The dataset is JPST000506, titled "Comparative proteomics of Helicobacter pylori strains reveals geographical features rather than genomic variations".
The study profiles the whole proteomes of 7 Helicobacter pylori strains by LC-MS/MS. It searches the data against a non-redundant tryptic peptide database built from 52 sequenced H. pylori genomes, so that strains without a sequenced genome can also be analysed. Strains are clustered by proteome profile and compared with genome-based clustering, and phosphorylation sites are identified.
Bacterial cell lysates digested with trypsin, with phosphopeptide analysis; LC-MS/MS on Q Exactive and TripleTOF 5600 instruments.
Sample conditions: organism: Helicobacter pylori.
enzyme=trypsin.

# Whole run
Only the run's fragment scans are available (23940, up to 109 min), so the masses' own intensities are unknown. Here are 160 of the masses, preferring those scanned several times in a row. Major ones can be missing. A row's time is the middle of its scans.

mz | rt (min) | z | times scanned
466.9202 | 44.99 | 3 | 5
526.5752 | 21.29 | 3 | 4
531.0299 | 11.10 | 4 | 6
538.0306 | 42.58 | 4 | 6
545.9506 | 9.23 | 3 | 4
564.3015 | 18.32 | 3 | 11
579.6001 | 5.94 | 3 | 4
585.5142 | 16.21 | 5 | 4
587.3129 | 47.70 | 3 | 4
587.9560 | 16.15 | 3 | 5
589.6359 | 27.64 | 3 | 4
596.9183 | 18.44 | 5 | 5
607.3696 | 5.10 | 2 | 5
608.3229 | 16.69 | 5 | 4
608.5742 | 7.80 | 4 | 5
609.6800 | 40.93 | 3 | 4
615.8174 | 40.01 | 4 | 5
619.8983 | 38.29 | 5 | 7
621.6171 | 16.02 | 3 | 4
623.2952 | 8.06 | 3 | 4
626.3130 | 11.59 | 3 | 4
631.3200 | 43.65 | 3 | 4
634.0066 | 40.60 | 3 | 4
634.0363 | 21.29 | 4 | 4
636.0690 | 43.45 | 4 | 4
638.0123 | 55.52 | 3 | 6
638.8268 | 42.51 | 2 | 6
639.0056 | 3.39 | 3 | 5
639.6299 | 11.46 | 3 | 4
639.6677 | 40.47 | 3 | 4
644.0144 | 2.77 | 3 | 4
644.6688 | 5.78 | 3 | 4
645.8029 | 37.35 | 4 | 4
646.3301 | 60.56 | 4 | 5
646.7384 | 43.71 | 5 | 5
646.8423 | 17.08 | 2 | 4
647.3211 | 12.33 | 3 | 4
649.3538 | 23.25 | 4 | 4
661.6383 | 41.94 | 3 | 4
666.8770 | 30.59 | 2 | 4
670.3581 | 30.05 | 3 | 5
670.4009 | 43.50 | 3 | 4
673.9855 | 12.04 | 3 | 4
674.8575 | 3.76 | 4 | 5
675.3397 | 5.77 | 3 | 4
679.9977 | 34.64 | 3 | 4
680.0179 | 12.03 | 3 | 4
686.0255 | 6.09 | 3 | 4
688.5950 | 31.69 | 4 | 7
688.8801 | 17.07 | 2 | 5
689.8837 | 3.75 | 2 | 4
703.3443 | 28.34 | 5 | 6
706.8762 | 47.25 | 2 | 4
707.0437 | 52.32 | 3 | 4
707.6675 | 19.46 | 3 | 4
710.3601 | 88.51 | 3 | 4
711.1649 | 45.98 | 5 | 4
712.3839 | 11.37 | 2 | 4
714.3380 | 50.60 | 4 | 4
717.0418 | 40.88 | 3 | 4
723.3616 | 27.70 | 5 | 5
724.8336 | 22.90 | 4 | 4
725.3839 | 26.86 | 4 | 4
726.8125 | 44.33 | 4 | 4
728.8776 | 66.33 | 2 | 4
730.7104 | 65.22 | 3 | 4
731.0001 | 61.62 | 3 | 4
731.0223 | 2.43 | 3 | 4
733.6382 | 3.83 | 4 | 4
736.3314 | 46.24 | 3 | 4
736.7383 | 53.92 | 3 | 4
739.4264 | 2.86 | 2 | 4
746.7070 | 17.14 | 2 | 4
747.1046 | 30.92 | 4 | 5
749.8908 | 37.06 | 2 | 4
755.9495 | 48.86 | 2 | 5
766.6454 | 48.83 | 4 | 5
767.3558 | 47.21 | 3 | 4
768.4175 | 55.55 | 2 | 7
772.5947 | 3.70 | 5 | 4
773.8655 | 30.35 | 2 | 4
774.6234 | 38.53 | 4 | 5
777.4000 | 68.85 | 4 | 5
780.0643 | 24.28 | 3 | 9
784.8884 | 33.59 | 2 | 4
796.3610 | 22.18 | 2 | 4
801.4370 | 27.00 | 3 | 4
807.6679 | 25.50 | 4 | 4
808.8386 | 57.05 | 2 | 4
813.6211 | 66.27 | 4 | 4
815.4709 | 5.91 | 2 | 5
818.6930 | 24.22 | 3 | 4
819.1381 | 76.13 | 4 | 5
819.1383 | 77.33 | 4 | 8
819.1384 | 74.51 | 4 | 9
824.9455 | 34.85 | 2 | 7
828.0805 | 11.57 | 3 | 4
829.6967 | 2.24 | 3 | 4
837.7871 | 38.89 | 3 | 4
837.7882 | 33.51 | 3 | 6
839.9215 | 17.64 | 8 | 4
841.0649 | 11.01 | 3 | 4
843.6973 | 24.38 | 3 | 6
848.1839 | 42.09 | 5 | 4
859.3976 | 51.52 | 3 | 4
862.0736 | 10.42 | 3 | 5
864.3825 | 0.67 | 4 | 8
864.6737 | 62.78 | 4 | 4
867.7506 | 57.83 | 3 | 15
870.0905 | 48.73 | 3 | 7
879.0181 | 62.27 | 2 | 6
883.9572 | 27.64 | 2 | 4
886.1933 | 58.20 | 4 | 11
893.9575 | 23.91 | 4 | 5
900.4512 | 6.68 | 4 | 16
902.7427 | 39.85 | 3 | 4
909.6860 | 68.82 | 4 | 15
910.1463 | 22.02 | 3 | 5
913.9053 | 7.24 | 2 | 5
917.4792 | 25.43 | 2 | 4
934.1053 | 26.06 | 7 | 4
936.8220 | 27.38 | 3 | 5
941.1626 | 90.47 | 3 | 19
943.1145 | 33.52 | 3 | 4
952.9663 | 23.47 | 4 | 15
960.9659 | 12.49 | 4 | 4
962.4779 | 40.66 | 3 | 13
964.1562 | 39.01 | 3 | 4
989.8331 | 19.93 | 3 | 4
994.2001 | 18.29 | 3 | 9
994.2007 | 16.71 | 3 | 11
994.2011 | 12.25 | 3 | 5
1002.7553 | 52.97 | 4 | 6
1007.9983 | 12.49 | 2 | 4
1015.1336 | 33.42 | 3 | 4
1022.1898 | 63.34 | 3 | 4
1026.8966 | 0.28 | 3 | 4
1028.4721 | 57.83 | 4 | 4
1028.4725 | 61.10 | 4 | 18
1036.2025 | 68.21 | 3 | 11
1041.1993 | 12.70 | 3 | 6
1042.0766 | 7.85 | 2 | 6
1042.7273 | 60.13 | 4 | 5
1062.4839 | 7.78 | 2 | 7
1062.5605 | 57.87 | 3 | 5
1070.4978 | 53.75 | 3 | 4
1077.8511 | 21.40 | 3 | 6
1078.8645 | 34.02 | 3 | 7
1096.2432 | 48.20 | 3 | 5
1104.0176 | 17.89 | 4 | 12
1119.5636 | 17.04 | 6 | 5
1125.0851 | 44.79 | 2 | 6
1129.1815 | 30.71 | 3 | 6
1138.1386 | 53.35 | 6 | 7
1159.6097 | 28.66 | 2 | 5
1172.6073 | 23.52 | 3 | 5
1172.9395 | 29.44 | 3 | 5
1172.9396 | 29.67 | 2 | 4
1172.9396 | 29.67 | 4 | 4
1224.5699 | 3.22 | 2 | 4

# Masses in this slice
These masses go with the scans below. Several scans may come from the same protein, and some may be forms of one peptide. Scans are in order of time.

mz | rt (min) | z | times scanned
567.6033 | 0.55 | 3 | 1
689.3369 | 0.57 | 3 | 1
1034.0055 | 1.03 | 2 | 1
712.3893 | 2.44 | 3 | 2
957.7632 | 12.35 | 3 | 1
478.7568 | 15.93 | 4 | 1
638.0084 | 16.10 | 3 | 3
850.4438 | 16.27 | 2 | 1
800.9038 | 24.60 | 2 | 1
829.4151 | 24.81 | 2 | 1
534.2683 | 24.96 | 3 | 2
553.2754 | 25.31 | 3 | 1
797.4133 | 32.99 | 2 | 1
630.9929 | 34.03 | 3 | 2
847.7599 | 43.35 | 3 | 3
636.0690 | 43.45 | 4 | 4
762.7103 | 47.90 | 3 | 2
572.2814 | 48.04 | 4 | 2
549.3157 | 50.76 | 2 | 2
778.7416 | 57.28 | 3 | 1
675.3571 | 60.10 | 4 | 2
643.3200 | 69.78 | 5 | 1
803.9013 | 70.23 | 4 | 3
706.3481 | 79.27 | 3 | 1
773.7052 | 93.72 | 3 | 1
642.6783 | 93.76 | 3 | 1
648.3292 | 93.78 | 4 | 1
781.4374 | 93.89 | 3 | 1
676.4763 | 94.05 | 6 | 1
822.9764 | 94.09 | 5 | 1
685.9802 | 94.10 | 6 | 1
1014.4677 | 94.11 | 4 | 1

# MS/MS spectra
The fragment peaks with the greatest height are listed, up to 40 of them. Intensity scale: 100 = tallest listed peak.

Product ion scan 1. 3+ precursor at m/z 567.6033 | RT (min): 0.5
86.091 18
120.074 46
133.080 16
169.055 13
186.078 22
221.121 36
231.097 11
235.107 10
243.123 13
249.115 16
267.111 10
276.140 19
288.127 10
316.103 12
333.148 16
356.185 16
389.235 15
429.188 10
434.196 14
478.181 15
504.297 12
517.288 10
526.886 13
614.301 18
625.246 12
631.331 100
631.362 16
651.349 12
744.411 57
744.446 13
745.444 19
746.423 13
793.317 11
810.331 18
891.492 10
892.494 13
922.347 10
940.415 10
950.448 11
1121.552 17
Assigned peaks: 389.235 (y3 +IEK); 517.288 (y4 +Q); 631.331 (y5 +N); 744.411 (y6 +L); 891.492 (y7 +F); 333.148 (b3 +GQF); 434.196 (b4 +T); 810.331 (b7 +FND); 614.301 (y5-NH3); 169.055 (b2-NH3); 793.317 (b7-NH3); 356.185 (LNQ internal)
Proposed sequence: GQFTFNDFLNQIEK
Assignment confidence: 0.90
From: Signal recognition particle protein (ffh, P56005)

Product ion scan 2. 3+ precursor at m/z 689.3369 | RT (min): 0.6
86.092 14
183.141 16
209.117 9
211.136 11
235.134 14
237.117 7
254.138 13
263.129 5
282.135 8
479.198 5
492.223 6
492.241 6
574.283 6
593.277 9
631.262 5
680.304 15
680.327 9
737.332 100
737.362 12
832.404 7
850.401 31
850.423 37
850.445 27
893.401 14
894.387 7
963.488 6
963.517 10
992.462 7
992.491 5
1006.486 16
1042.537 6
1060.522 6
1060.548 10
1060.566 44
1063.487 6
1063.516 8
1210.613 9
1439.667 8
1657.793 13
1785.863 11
Assigned peaks: 492.241 (y4); 680.327 (y6 +ST); 737.332 (y7 +G); 850.423 (y8 +I); 963.517 (y9 +I); 1060.566 (y10 +P); 893.401 (b7); 1006.486 (b8 +I); 832.404 (y8-H2O); 1042.537 (y10-H2O); 574.283 (b5-H2O)
Proposed sequence: YVDTLWDIPIIGSTSTER
Assignment confidence: 0.90
From: Site-specific DNA-methyltransferase (F7218_02225, A0A7K1NZB4)

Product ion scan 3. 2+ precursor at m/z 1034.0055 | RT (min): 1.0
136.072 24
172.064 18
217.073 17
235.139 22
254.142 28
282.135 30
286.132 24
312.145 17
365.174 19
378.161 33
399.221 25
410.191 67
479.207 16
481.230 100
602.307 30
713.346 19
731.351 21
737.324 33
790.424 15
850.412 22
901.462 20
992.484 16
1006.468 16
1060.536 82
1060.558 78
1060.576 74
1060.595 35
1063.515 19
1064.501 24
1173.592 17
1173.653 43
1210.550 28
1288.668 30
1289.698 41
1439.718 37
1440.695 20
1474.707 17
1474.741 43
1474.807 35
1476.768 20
Assigned peaks: 737.324 (y7); 850.412 (y8 +I); 1060.558 (y10 +PI); 1173.653 (y11 +I); 1288.668 (y12 +D); 1474.741 (y13 +W); 378.161 (b3 +YVD); 479.207 (b4 +T); 1006.468 (b8); 235.139 (a2); 136.072 (Y immonium)
Proposed sequence: YVDTLWDIPIIGSTSTER with an M+1 precursor
Assignment confidence: 0.90
From: Site-specific DNA-methyltransferase (F7218_02225, A0A7K1NZB4)

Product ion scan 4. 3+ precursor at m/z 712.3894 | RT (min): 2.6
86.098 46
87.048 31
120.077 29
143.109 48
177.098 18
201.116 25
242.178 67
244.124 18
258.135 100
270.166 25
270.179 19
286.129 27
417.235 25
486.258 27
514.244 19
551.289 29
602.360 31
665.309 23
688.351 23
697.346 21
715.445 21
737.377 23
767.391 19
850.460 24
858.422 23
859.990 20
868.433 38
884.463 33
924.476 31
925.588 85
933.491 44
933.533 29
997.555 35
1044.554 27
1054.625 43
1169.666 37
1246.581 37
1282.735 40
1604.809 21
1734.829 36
Assigned peaks: 602.360 (y5); 715.445 (y6 +I); 925.588 (y8 +PI); 1054.625 (y9 +E); 1169.666 (y10 +D); 1282.735 (y11 +L); 859.990 (y15^2+); 933.491 (y16^2+ +F); 270.179 (b2 +(cam)-IV); 86.098 (L/I immonium)
Proposed sequence: (cam)-IVFLGEHLDEPIISNLIR
Assignment confidence: 0.35
From: a variant or close relative of Methionine import ATP-binding protein MetN (metN, O26096), if the peptide is right

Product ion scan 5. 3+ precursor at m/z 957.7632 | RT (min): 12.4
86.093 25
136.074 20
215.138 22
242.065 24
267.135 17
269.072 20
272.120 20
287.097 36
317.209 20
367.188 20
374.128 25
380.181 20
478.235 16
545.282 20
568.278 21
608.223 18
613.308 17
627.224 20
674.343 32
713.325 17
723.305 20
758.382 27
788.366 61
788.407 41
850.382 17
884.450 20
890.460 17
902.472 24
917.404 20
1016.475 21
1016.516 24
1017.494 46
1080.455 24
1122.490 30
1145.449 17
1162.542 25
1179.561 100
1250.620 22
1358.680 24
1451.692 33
Assigned peaks: 674.343 (y6); 1179.561 (y10); 287.097 (b2 +(cam)-DN); 374.128 (b3 +S); 884.450 (y8-NH3); 1162.542 (y10-NH3); 136.074 (Y immonium)
Proposed sequence: (cam)-DNSPSSISNYWLDGVYDINENNGIK
Assignment confidence: 0.35
From: TonB-dependent receptor family protein (F7218_02790, A0A7K1NZE2), if the peptide is right

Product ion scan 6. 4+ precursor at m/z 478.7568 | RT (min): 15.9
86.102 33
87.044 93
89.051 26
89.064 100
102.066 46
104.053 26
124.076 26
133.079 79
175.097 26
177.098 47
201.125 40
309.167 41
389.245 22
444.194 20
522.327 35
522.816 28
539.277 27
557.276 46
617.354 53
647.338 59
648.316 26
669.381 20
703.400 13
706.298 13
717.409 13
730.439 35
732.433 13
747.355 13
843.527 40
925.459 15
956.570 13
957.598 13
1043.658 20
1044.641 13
Assigned peaks: 389.245 (y3 +NKK); 617.354 (y5 +DL); 730.439 (y6 +L); 843.527 (y7 +L); 1043.658 (y9 +SL); 522.327 (y9^2+); 669.381 (y11^2+ +MY); 717.409 (y12-NH3^2+); 104.053 (M immonium)
Proposed sequence: TTTASLMYSLLLDLNKK
Assignment confidence: 0.90
From: UDP-N-acetylmuramoyl-L-alanyl-D-glutamate--2,6-diaminopimelate ligase (murE, A0AAW8XCD6)

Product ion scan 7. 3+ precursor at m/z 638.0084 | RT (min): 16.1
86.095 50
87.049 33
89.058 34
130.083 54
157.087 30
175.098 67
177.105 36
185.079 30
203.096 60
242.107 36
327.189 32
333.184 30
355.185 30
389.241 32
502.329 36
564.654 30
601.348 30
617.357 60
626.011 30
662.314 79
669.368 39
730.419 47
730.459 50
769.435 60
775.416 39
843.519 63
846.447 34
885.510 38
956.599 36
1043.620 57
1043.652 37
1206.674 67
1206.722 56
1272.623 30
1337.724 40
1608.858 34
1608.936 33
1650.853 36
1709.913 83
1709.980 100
Same neutral mass as scan 6, in a different charge state and at about the same time. Recurring here: scan 6's y3, y5, y7, y9 and y11^2+.
Assigned peaks: 389.241 (y3 +NKK); 502.329 (y4 +L); 617.357 (y5 +D); 730.459 (y6 +L); 843.519 (y7 +L); 956.599 (y8 +L); 1043.652 (y9 +S); 1206.722 (y10 +Y); 1337.724 (y11 +M); 669.368 (y11^2+); 769.435 (y13^2+ +SL); 1709.980 (y15 +TA); 130.083 (y1-NH3); 86.095 (L/I immonium)
Proposed sequence: TTTASLMYSLLLDLNKK
Assignment confidence: 0.99
From: UDP-N-acetylmuramoyl-L-alanyl-D-glutamate--2,6-diaminopimelate ligase (murE, A0AAW8XCD6)

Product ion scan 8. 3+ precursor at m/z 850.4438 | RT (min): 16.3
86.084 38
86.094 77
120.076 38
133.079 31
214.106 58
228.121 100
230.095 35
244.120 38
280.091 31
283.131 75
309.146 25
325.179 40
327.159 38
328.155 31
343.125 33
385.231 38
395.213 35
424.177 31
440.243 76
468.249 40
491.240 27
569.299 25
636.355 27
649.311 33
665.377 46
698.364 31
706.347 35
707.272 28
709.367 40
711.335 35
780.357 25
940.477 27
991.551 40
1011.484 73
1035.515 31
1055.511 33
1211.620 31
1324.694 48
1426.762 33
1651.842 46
Assigned peaks: 569.299 (y4); 940.477 (y7 +YAH); 1211.620 (y10 +SLA); 1324.694 (y11 +L); 468.249 (b5-NH3); 86.094 (L/I immonium)
Proposed sequence: GSLNINVSLPQTLSLAYAHQFFK with an M+1 precursor
Assignment confidence: 0.35
Also possible: GSLNINVSLPQ(deam)TLSLAYAHQFFK 0.20
Deamidation and a 13C precursor both add about 1 Da.
From: Transporter (HGK51_04110, A0ABD7CCB9), if the peptide is right

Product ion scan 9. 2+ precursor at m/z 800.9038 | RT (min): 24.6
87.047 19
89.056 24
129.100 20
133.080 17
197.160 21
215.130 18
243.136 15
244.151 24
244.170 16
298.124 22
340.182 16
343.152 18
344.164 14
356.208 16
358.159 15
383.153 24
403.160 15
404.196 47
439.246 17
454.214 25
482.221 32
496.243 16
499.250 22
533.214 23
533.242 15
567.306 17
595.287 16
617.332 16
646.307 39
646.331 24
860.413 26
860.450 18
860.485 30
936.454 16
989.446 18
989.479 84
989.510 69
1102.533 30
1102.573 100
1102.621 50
Assigned peaks: 244.170 (y2 +PK); 404.196 (y3 +C(cam)); 533.242 (y4 +E); 646.331 (y5 +L); 860.450 (y7 +TL); 989.510 (y8 +E); 1102.573 (y9 +L); 499.250 (b5); 482.221 (b5-NH3)
Proposed sequence: GVDNLLETLLEC(cam)PK
Assignment confidence: 0.99
From: a variant or close relative of 4-hydroxy-tetrahydrodipicolinate reductase (dapB, A0AAE7DUN9)

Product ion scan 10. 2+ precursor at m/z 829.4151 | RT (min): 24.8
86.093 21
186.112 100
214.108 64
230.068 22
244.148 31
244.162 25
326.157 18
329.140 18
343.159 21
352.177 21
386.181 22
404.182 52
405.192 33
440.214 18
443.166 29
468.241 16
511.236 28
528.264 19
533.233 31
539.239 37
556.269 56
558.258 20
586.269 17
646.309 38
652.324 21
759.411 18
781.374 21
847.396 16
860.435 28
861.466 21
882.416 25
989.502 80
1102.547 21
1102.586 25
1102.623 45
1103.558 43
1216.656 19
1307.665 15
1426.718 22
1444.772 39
Assigned peaks: 244.162 (y2 +PK); 533.233 (y4 +EC(cam)); 646.309 (y5 +L); 759.411 (y6 +L); 860.435 (y7 +T); 989.502 (y8 +E); 1102.586 (y9 +L); 329.140 (b3 +(cam)-GVD); 556.269 (b5 +NL); 386.181 (y3-H2O); 1426.718 (y12-H2O); 539.239 (b5-NH3); 652.324 (b6-NH3); 781.374 (b7-NH3); 882.416 (b8-NH3); 343.159 (DNL internal); 86.093 (L/I immonium)
Proposed sequence: (cam)-GVDNLLETLLEC(cam)PK
Assignment confidence: 0.30
From: a variant or close relative of 4-hydroxy-tetrahydrodipicolinate reductase (dapB, A0AAE7DUN9), if the peptide is right

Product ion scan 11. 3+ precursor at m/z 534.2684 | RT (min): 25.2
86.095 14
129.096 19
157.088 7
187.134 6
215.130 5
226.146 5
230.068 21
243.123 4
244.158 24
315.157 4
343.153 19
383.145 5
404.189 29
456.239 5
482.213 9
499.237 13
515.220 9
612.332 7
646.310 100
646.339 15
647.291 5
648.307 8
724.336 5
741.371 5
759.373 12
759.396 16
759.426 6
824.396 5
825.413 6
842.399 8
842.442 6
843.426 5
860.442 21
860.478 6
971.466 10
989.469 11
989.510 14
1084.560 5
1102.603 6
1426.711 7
The same neutral mass as scan 9, at another charge. Shared peaks include scan 9's b5, y3, y7 and y8.
Assigned peaks: 404.189 (y3 +C(cam)PK); 646.310 (y5 +LE); 759.396 (y6 +L); 860.442 (y7 +T); 989.510 (y8 +E); 1102.603 (y9 +L); 499.237 (b5); 612.332 (b6 +L); 741.371 (b7 +E); 842.442 (b8 +T); 515.220 (y4-H2O); 315.157 (y5-NH3^2+); 843.426 (y7-NH3); 971.466 (y8-H2O); 1084.560 (y9-H2O); 1426.711 (y12-H2O); 482.213 (b5-NH3); 724.336 (b7-NH3); 824.396 (b8-H2O); 825.413 (b8-NH3); 456.239 (DNLL internal); 86.095 (L/I immonium)
Proposed sequence: GVDNLLETLLEC(cam)PK
Assignment confidence: 0.90
From: a variant or close relative of 4-hydroxy-tetrahydrodipicolinate reductase (dapB, A0AAE7DUN9)

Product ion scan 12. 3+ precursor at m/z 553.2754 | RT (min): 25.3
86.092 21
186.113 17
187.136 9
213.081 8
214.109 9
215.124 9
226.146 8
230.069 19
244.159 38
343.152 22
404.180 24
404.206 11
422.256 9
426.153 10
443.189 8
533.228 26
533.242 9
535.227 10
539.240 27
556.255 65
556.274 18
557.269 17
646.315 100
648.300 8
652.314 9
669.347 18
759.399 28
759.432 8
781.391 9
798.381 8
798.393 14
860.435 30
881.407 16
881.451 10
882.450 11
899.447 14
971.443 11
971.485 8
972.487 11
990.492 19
Against scan 11, this peptide measures about 57.02 Da heavier. Recurring here: scan 11's y5 and y6. Shifted by that mass: that scan's b6 to 669.347, b7 to 798.393, b8 to 899.447.
Assigned peaks: 533.242 (y4); 646.315 (y5 +L); 759.399 (y6 +L); 443.189 (b4); 556.274 (b5 +L); 669.347 (b6 +L); 798.393 (b7 +E); 899.447 (b8 +T); 971.485 (y8-H2O); 972.487 (y8-NH3); 539.240 (b5-NH3); 881.451 (b8-H2O); 882.450 (b8-H2O isotope)
Proposed sequence: (cam)-GVDNLLETLLEC(cam)PK
Assignment confidence: 0.65
From: a variant or close relative of 4-hydroxy-tetrahydrodipicolinate reductase (dapB, A0AAE7DUN9), if the peptide is right

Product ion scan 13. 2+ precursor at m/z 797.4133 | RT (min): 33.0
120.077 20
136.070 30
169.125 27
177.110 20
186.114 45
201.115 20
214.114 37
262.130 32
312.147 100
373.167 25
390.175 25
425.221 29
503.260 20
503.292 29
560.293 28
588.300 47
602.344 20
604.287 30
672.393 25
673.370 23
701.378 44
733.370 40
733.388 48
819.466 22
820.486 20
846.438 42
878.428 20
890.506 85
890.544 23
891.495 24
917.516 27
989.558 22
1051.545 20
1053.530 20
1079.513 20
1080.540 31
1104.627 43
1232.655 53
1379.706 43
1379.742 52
Assigned peaks: 672.393 (y6); 819.466 (y7 +F); 890.506 (y8 +A); 989.558 (y9 +V); 1232.655 (y11 +EN); 1379.742 (y12 +F); 214.114 (b2 +NV)
Proposed sequence: NVFENVAFALEIAR with an M+1 precursor
Assignment confidence: 0.90
From: Methionine import ATP-binding protein MetN (metN, O26096)

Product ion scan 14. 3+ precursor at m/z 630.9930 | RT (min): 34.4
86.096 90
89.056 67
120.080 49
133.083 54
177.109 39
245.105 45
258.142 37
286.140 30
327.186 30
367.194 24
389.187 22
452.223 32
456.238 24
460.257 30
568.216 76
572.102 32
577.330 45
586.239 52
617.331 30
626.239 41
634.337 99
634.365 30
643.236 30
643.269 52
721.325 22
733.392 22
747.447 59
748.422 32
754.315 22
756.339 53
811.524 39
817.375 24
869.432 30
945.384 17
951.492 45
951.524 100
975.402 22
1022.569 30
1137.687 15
Assigned peaks: 577.330 (y5); 634.365 (y6 +G); 747.447 (y7 +I); 951.524 (y9 +GF); 1022.569 (y10 +A); 286.140 (b2 +(cam)-DL); 586.239 (b5 +DNA); 643.269 (b6 +G); 756.339 (b7 +L); 869.432 (b8 +I); 617.331 (y6-NH3); 626.239 (b6-NH3); 258.142 (a2); 86.096 (L/I immonium); 120.080 (F immonium)
Proposed sequence: (cam)-DLDNAGLIAGFIGPYGLK
Assignment confidence: 0.40
Also possible: D(cam)LDNAGLIAGFIGPYGLK 0.25
Same sequence; the site is what is uncertain.
From: a variant or close relative of Proline--tRNA ligase (proS, P56124), if the peptide is right

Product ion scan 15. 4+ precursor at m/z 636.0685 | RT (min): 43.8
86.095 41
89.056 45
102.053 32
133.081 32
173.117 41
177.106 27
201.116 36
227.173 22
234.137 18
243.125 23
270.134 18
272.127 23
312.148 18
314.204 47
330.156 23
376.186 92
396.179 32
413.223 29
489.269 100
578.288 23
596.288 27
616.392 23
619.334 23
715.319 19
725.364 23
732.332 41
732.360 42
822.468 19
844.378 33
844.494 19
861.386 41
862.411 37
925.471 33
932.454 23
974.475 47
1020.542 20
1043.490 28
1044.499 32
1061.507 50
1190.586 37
Assigned peaks: 376.186 (y3 +SNR); 489.269 (y4 +I); 732.360 (y6 +NE); 861.386 (y7 +E); 974.475 (y8 +L); 1061.507 (y9 +S); 1190.586 (y10 +E); 314.204 (b3 +SLL); 925.471 (b9); 715.319 (y6-NH3); 844.378 (y7-NH3); 1043.490 (y9-H2O); 1044.499 (y9-NH3); 1020.542 (b10-H2O); 86.095 (L/I immonium); 102.053 (E immonium)
Proposed sequence: SLLESPPSNISLLESLENEISNR
Assignment confidence: 0.90
From: Isoprenyl transferase (uppS, A0AAD1DAH4)

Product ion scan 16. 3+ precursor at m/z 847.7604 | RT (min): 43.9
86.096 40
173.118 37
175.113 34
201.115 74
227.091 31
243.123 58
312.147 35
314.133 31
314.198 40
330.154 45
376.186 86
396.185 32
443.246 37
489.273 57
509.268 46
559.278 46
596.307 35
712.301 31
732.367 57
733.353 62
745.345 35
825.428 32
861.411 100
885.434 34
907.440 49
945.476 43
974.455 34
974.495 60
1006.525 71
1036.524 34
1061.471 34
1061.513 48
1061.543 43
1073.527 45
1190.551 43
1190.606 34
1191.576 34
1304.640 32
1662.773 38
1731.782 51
The same neutral mass as scan 15, at another charge and at about the same time. Recurring here: scan 15's y4, y6, y8 and y9.
Assigned peaks: 489.273 (y4); 732.367 (y6 +NE); 861.411 (y7 +E); 974.495 (y8 +L); 1061.513 (y9 +S); 1190.551 (y10 +E); 1006.525 (y18^2+); 443.246 (b4); 907.440 (b9-H2O); 314.133 (ESP internal); 396.185 (PPSN internal); 509.268 (PPSNI internal); 596.307 (PPSNIS internal); 86.096 (L/I immonium)
Proposed sequence: SLLESPPSNISLLESLENEISNR
Assignment confidence: 0.90
From: Isoprenyl transferase (uppS, A0AAD1DAH4)

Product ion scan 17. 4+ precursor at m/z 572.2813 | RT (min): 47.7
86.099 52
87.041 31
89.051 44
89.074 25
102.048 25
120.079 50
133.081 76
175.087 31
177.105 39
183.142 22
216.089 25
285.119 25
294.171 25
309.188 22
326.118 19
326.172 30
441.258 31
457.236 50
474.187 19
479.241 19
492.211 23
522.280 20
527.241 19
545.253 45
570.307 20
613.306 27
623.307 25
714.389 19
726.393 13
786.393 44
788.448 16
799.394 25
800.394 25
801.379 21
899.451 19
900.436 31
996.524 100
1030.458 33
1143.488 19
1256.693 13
Assigned peaks: 457.236 (y3 +YFK); 786.393 (y6 +DTI); 996.524 (y8 +PL); 1256.693 (y10 +FL); 545.253 (b5); 1030.458 (b9); 527.241 (b5-H2O); 86.099 (L/I immonium); 120.079 (F immonium)
Proposed sequence: TTDNLLENEFLPLDTIYFK
Assignment confidence: 0.75
Also possible: TTDNLLENEFLPLDTLYFK 0.15
These differ only by I and L, which have the same mass.
From: Site-specific DNA-methyltransferase (F7218_02225, A0A7K1NZB4)

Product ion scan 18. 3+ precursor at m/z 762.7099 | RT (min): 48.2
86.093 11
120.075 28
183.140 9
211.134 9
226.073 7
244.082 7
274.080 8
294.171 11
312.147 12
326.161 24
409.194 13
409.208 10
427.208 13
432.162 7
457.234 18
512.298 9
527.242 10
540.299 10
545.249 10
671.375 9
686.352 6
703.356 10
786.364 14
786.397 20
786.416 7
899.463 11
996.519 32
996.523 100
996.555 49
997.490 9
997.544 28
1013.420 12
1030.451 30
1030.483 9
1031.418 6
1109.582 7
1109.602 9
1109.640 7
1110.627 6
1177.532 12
Assigned peaks: 671.375 (y5); 786.397 (y6 +D); 996.555 (y8 +PL); 1109.640 (y9 +L); 545.249 (b5); 1030.483 (b9); 1177.532 (b10 +F); 527.242 (b5-H2O); 540.299 (PLDTI internal)
Proposed sequence: TTDNLLENEFLPLDTIYFK
Assignment confidence: 0.75
Also possible: TTDNLLENEFLPLDTLYFK 0.15
These differ only by I and L, which have the same mass.
From: Site-specific DNA-methyltransferase (F7218_02225, A0A7K1NZB4)

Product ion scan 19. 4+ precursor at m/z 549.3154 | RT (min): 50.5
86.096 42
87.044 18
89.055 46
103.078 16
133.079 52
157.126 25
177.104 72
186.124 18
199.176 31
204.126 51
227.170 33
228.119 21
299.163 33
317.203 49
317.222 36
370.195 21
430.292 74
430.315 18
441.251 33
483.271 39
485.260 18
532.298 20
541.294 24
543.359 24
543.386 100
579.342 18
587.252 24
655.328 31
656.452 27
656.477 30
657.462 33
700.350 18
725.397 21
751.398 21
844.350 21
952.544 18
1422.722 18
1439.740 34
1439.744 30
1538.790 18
Assigned peaks: 317.222 (y3 +LGK); 543.386 (y5 +LI); 656.477 (y6 +L); 952.544 (b9); 1439.740 (b13); 1538.790 (b14 +V); 186.124 (y2-H2O); 579.342 (b6-NH3); 1422.722 (b13-NH3); 86.096 (L/I immonium)
Proposed sequence: AILNALENLKDDEVLLILGK
Assignment confidence: 0.90
From: UDP-N-acetylmuramoyl-L-alanyl-D-glutamate--2,6-diaminopimelate ligase (murE, A0AAW8XCD6)

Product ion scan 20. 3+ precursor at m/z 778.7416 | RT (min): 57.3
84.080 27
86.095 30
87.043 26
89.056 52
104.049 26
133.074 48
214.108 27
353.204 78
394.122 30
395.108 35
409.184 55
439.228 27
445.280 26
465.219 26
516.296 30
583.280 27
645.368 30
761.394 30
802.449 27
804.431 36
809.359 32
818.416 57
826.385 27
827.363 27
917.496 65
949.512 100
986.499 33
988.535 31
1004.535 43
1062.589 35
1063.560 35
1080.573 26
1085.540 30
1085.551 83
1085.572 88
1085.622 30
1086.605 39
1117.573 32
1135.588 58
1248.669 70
Assigned peaks: 445.280 (y4); 761.394 (y7 +NMA); 818.416 (y8 +G); 988.535 (y10 +GL); 1085.572 (y11 +P); 804.431 (b8); 917.496 (b9 +I); 1004.535 (b10 +S); 1135.588 (b11 +M); 1248.669 (b12 +I); 1117.573 (b11-H2O); 1085.551 (b22-NH3^2+); 439.228 (PGLGN internal); 84.080 (K-NH3 immonium); 86.095 (L/I immonium)
Proposed sequence: KLGSMSSLISMIPGLGNMANALK with an M+1 precursor
Assignment confidence: 0.90
From: a variant or close relative of Signal recognition particle protein (ffh, P56005)

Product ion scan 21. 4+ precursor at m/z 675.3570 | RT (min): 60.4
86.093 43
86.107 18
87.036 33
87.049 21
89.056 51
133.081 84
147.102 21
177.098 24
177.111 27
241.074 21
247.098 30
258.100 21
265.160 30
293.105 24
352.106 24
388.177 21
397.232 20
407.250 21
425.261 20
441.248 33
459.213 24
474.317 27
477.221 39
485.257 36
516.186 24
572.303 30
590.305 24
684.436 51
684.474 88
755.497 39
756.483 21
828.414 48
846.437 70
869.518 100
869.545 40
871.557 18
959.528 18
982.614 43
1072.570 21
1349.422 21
Assigned peaks: 684.474 (y6); 755.497 (y7 +A); 869.545 (y8 +N); 982.614 (y9 +I); 846.437 (b8); 959.528 (b9 +I); 572.303 (b5-H2O); 828.414 (b8-H2O); 485.257 (IIEE internal)
Proposed sequence: EYLALAQGIIEEEQEINAPILTIK
Assignment confidence: 0.90
From: RNA pseudouridylate synthase (RGC63_01785, A0AAW9KMH2)

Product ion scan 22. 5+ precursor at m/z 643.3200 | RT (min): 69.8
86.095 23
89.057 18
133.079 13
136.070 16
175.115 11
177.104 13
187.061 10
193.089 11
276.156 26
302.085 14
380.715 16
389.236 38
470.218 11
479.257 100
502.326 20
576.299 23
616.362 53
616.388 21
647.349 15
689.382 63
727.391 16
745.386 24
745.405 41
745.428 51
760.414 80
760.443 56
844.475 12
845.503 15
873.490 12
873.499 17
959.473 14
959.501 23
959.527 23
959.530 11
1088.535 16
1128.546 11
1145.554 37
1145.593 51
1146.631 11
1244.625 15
Assigned peaks: 502.326 (y4); 616.388 (y5 +N); 745.428 (y6 +E); 844.475 (y7 +V); 959.527 (y8 +D); 1145.593 (y10 +GE); 1244.625 (y11 +V); 479.257 (b4); 760.443 (b7 +PIA); 380.715 (b7^2+); 1146.631 (b11); 1128.546 (y10-NH3); 86.095 (L/I immonium)
Proposed sequence: HLDIPIAISDATSLTEAGYVGEDVENILTR
Assignment confidence: 0.90
From: ATP-dependent Clp protease ATP-binding subunit ClpX (clpX, Q9ZJL8)

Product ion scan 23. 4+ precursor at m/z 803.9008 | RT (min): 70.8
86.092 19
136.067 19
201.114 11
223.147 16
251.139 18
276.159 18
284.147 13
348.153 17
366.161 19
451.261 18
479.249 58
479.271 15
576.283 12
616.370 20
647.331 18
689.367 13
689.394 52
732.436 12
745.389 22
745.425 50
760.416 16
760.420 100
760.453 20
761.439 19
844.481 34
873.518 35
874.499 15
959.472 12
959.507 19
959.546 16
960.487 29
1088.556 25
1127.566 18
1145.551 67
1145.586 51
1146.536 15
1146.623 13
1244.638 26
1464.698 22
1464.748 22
Same neutral mass as scan 22, in a different charge state. Recurring here: that scan's b11, y6, y7, y8, y10 and y11.
Assigned peaks: 616.370 (y5); 745.425 (y6 +E); 844.481 (y7 +V); 959.507 (y8 +D); 1088.556 (y9 +E); 1145.586 (y10 +G); 1244.638 (y11 +V); 1464.748 (y13 +GY); 479.271 (b4); 689.394 (b6 +PI); 760.420 (b7 +A); 873.518 (b8 +I); 1146.623 (b11 +SDA); 1127.566 (b22^2+); 732.436 (a7)
Proposed sequence: HLDIPIAISDATSLTEAGYVGEDVENILTR
Assignment confidence: 0.90
From: ATP-dependent Clp protease ATP-binding subunit ClpX (clpX, Q9ZJL8)

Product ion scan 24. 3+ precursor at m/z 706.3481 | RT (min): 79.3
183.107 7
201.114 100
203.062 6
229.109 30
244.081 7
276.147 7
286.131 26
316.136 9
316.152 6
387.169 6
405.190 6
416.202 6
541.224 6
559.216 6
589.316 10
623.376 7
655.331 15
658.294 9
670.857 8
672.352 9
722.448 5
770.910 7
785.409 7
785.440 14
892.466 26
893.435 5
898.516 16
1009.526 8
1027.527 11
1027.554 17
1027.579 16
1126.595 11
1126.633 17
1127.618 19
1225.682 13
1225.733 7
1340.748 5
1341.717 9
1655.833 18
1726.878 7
Assigned peaks: no ion series assigned
Proposed sequence: no reliable match

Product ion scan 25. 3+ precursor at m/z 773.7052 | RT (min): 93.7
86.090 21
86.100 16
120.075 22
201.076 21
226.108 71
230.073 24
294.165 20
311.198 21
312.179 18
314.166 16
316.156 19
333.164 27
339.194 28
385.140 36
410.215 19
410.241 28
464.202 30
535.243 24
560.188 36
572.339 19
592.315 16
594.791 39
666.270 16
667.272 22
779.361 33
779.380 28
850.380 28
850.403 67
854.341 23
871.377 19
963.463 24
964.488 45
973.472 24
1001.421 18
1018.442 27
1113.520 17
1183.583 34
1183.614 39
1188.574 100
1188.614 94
Assigned peaks: 535.243 (y5); 779.380 (y7 +LM); 850.403 (y8 +A); 1188.614 (y11 +PQI); 230.073 (b2 +DN); 560.188 (b5 +DNT); 871.377 (b8 +PTL); 1018.442 (b9 +F); 316.156 (y3-NH3); 854.341 (b8-NH3); 1001.421 (b9-NH3); 1113.520 (b10-H2O); 410.241 (PQIA internal); 572.339 (PTLFL internal)
Proposed sequence: DNDNTPTLFLPQIALMAMGEK
Assignment confidence: 0.90
From: DUF5644 domain-containing protein (AM496_07460, A0ABD4B3V3)

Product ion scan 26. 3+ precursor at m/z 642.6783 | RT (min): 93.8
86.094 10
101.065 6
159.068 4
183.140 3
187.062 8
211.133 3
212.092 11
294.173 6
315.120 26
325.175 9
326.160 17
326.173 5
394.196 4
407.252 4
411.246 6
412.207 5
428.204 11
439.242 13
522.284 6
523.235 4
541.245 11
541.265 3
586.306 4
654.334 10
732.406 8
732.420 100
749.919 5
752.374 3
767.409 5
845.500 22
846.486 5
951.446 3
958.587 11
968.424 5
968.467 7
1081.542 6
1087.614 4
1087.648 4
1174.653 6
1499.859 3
Assigned peaks: 294.173 (y2 +FK); 407.252 (y3 +I); 522.284 (y4 +D); 732.420 (y6 +PL); 845.500 (y7 +L); 958.587 (y8 +I); 1087.614 (y9 +E); 1174.653 (y10 +S); 749.919 (y13^2+ +PNL); 428.204 (b4); 752.374 (b7 +PNL); 968.467 (b9 +SE); 1081.542 (b10 +I); 951.446 (b9-NH3); 654.334 (PNLSEI internal); 86.094 (L/I immonium)
Proposed sequence: DAQIPNLSEILPLDIFK
Assignment confidence: 0.90
From: Phenylalanine--tRNA ligase beta subunit (pheT, A0AAE7P5K8)

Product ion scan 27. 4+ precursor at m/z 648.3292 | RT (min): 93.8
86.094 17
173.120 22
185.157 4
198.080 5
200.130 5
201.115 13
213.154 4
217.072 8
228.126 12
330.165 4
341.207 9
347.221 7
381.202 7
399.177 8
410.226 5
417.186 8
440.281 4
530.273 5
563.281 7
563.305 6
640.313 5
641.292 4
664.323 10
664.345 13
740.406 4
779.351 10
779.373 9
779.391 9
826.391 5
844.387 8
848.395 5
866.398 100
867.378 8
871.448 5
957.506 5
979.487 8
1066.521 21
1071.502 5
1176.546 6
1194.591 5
Assigned peaks: 347.221 (y3 +SIK); 563.305 (y5 +SE); 664.345 (y6 +T); 779.373 (y7 +D); 866.398 (y8 +S); 979.487 (y9 +I); 1066.521 (y10 +S); 1194.591 (y11 +Q); 530.273 (b5); 844.387 (b8 +EAN); 957.506 (b9 +I); 848.395 (y8-H2O); 1176.546 (y11-H2O); 399.177 (b4-H2O); 826.391 (b8-H2O); 330.165 (LSE internal); 440.281 (NILV internal); 86.094 (L/I immonium)
Proposed sequence: SLSEIEANINILVQSISDTSESIK
Assignment confidence: 0.90
From: Methyl-accepting chemotaxis protein (EC547_07310, A0AB37UXN8)

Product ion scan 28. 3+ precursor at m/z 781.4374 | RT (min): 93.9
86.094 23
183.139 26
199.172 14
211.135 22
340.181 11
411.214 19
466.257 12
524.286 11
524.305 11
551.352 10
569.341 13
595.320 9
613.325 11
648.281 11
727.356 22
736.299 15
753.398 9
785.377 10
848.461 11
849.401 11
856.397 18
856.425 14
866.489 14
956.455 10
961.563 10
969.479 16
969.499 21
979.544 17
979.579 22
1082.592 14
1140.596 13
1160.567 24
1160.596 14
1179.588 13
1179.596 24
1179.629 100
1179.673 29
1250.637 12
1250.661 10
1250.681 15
Assigned peaks: 466.257 (y4); 613.325 (y5 +F); 856.425 (y7 +EN); 969.499 (y8 +L); 1082.592 (y9 +L); 1179.629 (y10 +P); 1250.681 (y11 +A); 979.579 (b9); 551.352 (b5-H2O); 961.563 (b9-H2O); 524.305 (PLEAI internal); 86.094 (L/I immonium)
Proposed sequence: LLTQLPLEAIAPLLENFYGVK
Assignment confidence: 0.90
From: UDP-N-acetylmuramoyl-L-alanyl-D-glutamate--2,6-diaminopimelate ligase (murE, A0AAW8XCD6)

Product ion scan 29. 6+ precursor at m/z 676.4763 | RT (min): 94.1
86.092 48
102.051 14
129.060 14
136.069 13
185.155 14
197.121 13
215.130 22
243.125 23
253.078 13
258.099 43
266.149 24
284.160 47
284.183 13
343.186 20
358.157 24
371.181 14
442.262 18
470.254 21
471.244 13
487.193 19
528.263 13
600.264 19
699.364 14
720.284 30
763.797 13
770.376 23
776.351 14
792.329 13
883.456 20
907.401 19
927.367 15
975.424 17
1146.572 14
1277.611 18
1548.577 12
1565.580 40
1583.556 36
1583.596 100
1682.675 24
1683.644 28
Assigned peaks: 975.424 (y8); 720.284 (y12^2+); 763.797 (y13^2+ +S); 1583.596 (y14 +G); 1682.675 (y15 +V); 470.254 (b5); 1146.572 (b11); 1277.611 (b12 +M); 1565.580 (y14-H2O); 471.244 (LEDI internal)
Proposed sequence: GAEIVLDGVEYMVLELEDILGIVGSGSC(cam)C(cam)HTNSHDHK
Assignment confidence: 0.60
From: a variant or close relative of Co-chaperonin GroES (groES, P0A0R3), if the peptide is right

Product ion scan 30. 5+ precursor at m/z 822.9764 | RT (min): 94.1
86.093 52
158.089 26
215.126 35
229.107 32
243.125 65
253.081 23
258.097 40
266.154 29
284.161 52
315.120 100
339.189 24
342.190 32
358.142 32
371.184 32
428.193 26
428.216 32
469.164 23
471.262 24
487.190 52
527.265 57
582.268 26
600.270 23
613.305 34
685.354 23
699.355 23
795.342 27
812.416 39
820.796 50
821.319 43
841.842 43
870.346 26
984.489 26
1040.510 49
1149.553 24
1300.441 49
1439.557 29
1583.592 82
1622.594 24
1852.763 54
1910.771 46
Assigned peaks: 1439.557 (y12); 1583.592 (y14 +GS); 841.842 (y15^2+ +V); 1852.763 (y17 +GI); 428.216 (b4); 812.416 (b8); 1040.510 (b10 +VE)
Proposed sequence: (cam)-GAEIVLDGVEYMVLELEDILGIVGSGSC(cam)C(cam)HTNSHDHK
Assignment confidence: 0.15
Also possible: GAE(cam)IVLDGVEYMVLELEDILGIVGSGSC(cam)C(cam)HTNSHDHK 0.15
Same sequence; the site is what is uncertain.
From: a variant or close relative of Co-chaperonin GroES (groES, P0A0R3), if the peptide is right

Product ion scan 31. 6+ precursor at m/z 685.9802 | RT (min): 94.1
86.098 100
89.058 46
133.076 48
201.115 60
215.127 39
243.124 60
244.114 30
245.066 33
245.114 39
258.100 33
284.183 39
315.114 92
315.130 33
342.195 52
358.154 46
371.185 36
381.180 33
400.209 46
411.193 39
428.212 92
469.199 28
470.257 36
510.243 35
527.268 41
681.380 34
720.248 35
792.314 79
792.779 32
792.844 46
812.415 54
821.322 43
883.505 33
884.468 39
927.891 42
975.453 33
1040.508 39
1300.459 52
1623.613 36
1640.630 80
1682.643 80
Assigned peaks: 975.453 (y8); 792.314 (y14^2+); 1682.643 (y15 +V); 315.130 (b3 +(cam)-GAE); 428.212 (b4 +I); 812.415 (b8); 1040.508 (b10 +VE); 86.098 (L/I immonium)
Proposed sequence: (cam)-GAEIVLDGVEYMVLELEDILGIVGSGSC(cam)C(cam)HTNSHDHK
Assignment confidence: 0.30
Also possible: GAE(cam)IVLDGVEYMVLELEDILGIVGSGSC(cam)C(cam)HTNSHDHK 0.05
Same sequence; the site is what is uncertain.
From: a variant or close relative of Co-chaperonin GroES (groES, P0A0R3), if the peptide is right

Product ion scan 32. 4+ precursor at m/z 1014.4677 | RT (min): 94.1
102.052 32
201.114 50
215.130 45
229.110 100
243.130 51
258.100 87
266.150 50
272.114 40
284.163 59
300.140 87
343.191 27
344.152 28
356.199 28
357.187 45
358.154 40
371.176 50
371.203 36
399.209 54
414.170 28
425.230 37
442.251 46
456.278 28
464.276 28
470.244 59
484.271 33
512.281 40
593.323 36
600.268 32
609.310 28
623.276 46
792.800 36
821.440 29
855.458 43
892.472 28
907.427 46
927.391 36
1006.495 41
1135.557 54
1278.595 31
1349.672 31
Assigned peaks: no ion series assigned
Proposed sequence: none found

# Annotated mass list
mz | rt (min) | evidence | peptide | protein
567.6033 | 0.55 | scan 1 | GQFTFNDFLNQIEK | ffh
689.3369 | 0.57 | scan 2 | YVDTLWDIPIIGSTSTER | Site-specific DNA-methyltransferase (A0A7K1NZB4)
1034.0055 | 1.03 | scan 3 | YVDTLWDIPIIGSTSTER with an M+1 precursor | Site-specific DNA-methyltransferase (A0A7K1NZB4)
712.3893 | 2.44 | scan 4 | (cam)-IVFLGEHLDEPIISNLIR (only a guess) | a variant or close relative of metN, if the peptide is right
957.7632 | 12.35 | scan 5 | (cam)-DNSPSSISNYWLDGVYDINENNGIK (only a guess) | TonB-dependent receptor family protein (A0A7K1NZE2), if the peptide is right
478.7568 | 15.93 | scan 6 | TTTASLMYSLLLDLNKK | murE
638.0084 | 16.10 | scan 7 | TTTASLMYSLLLDLNKK | murE
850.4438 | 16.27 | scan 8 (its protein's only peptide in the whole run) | GSLNINVSLPQTLSLAYAHQFFK with an M+1 precursor (only a guess) | Transporter (A0ABD7CCB9), if the peptide is right (rests on one peptide)
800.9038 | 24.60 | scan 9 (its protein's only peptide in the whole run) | GVDNLLETLLEC(cam)PK | a variant or close relative of dapB (rests on one peptide)
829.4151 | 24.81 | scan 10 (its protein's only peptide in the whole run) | (cam)-GVDNLLETLLEC(cam)PK (only a guess) | a variant or close relative of dapB, if the peptide is right (rests on one peptide)
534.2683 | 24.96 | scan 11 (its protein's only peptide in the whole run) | GVDNLLETLLEC(cam)PK | a variant or close relative of dapB (rests on one peptide)
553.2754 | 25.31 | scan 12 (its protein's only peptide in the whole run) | (cam)-GVDNLLETLLEC(cam)PK (uncertain) | a variant or close relative of dapB, if the peptide is right (rests on one peptide)
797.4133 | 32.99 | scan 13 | NVFENVAFALEIAR with an M+1 precursor | metN
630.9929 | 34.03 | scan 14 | (cam)-DLDNAGLIAGFIGPYGLK (only a guess) | a variant or close relative of proS, if the peptide is right
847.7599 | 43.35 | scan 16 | SLLESPPSNISLLESLENEISNR | uppS
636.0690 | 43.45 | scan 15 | SLLESPPSNISLLESLENEISNR | uppS
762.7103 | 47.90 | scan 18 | TTDNLLENEFLPLDTIYFK (I or L uncertain) | Site-specific DNA-methyltransferase (A0A7K1NZB4)
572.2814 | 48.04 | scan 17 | TTDNLLENEFLPLDTIYFK (I or L uncertain) | Site-specific DNA-methyltransferase (A0A7K1NZB4)
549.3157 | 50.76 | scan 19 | AILNALENLKDDEVLLILGK | murE
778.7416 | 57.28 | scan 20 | KLGSMSSLISMIPGLGNMANALK with an M+1 precursor | a variant or close relative of ffh
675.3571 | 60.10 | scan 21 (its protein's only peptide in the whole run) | EYLALAQGIIEEEQEINAPILTIK | RNA pseudouridylate synthase (A0AAW9KMH2) (rests on one peptide)
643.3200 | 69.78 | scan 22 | HLDIPIAISDATSLTEAGYVGEDVENILTR | clpX
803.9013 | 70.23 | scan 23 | HLDIPIAISDATSLTEAGYVGEDVENILTR | clpX
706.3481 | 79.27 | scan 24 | no label | -
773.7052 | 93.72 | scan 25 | DNDNTPTLFLPQIALMAMGEK | DUF5644 domain-containing protein (A0ABD4B3V3)
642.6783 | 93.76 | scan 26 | DAQIPNLSEILPLDIFK | pheT
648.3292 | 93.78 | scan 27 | SLSEIEANINILVQSISDTSESIK | Methyl-accepting chemotaxis protein (A0AB37UXN8)
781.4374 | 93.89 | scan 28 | LLTQLPLEAIAPLLENFYGVK | murE
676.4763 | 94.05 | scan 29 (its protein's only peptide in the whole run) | GAEIVLDGVEYMVLELEDILGIVGSGSC(cam)C(cam)HTNSHDHK (uncertain) | a variant or close relative of groES, if the peptide is right (rests on one peptide)
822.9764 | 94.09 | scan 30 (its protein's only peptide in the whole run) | (cam)-GAEIVLDGVEYMVLELEDILGIVGSGSC(cam)C(cam)HTNSHDHK (only a guess) | a variant or close relative of groES, if the peptide is right (rests on one peptide)
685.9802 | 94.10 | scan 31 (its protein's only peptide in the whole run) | (cam)-GAEIVLDGVEYMVLELEDILGIVGSGSC(cam)C(cam)HTNSHDHK (only a guess) | a variant or close relative of groES, if the peptide is right (rests on one peptide)
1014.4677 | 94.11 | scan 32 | no label | -

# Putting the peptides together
- Scans 1 and 20: 2 peptides of Signal recognition particle protein (ffh, P56005) or of its close relatives.
- Scans 2, 3, 17 and 18: 2 peptides of Site-specific DNA-methyltransferase (F7218_02225, A0A7K1NZB4). These scans cover residues 341-359 and 549-566 of its 750 residues.
- Scans 6, 7, 19 and 28: 3 peptides of UDP-N-acetylmuramoyl-L-alanyl-D-glutamate--2,6-diaminopimelate ligase (murE, A0AAW8XCD6). These scans cover residues 79-95, 275-295 and 397-416 of its 447 residues.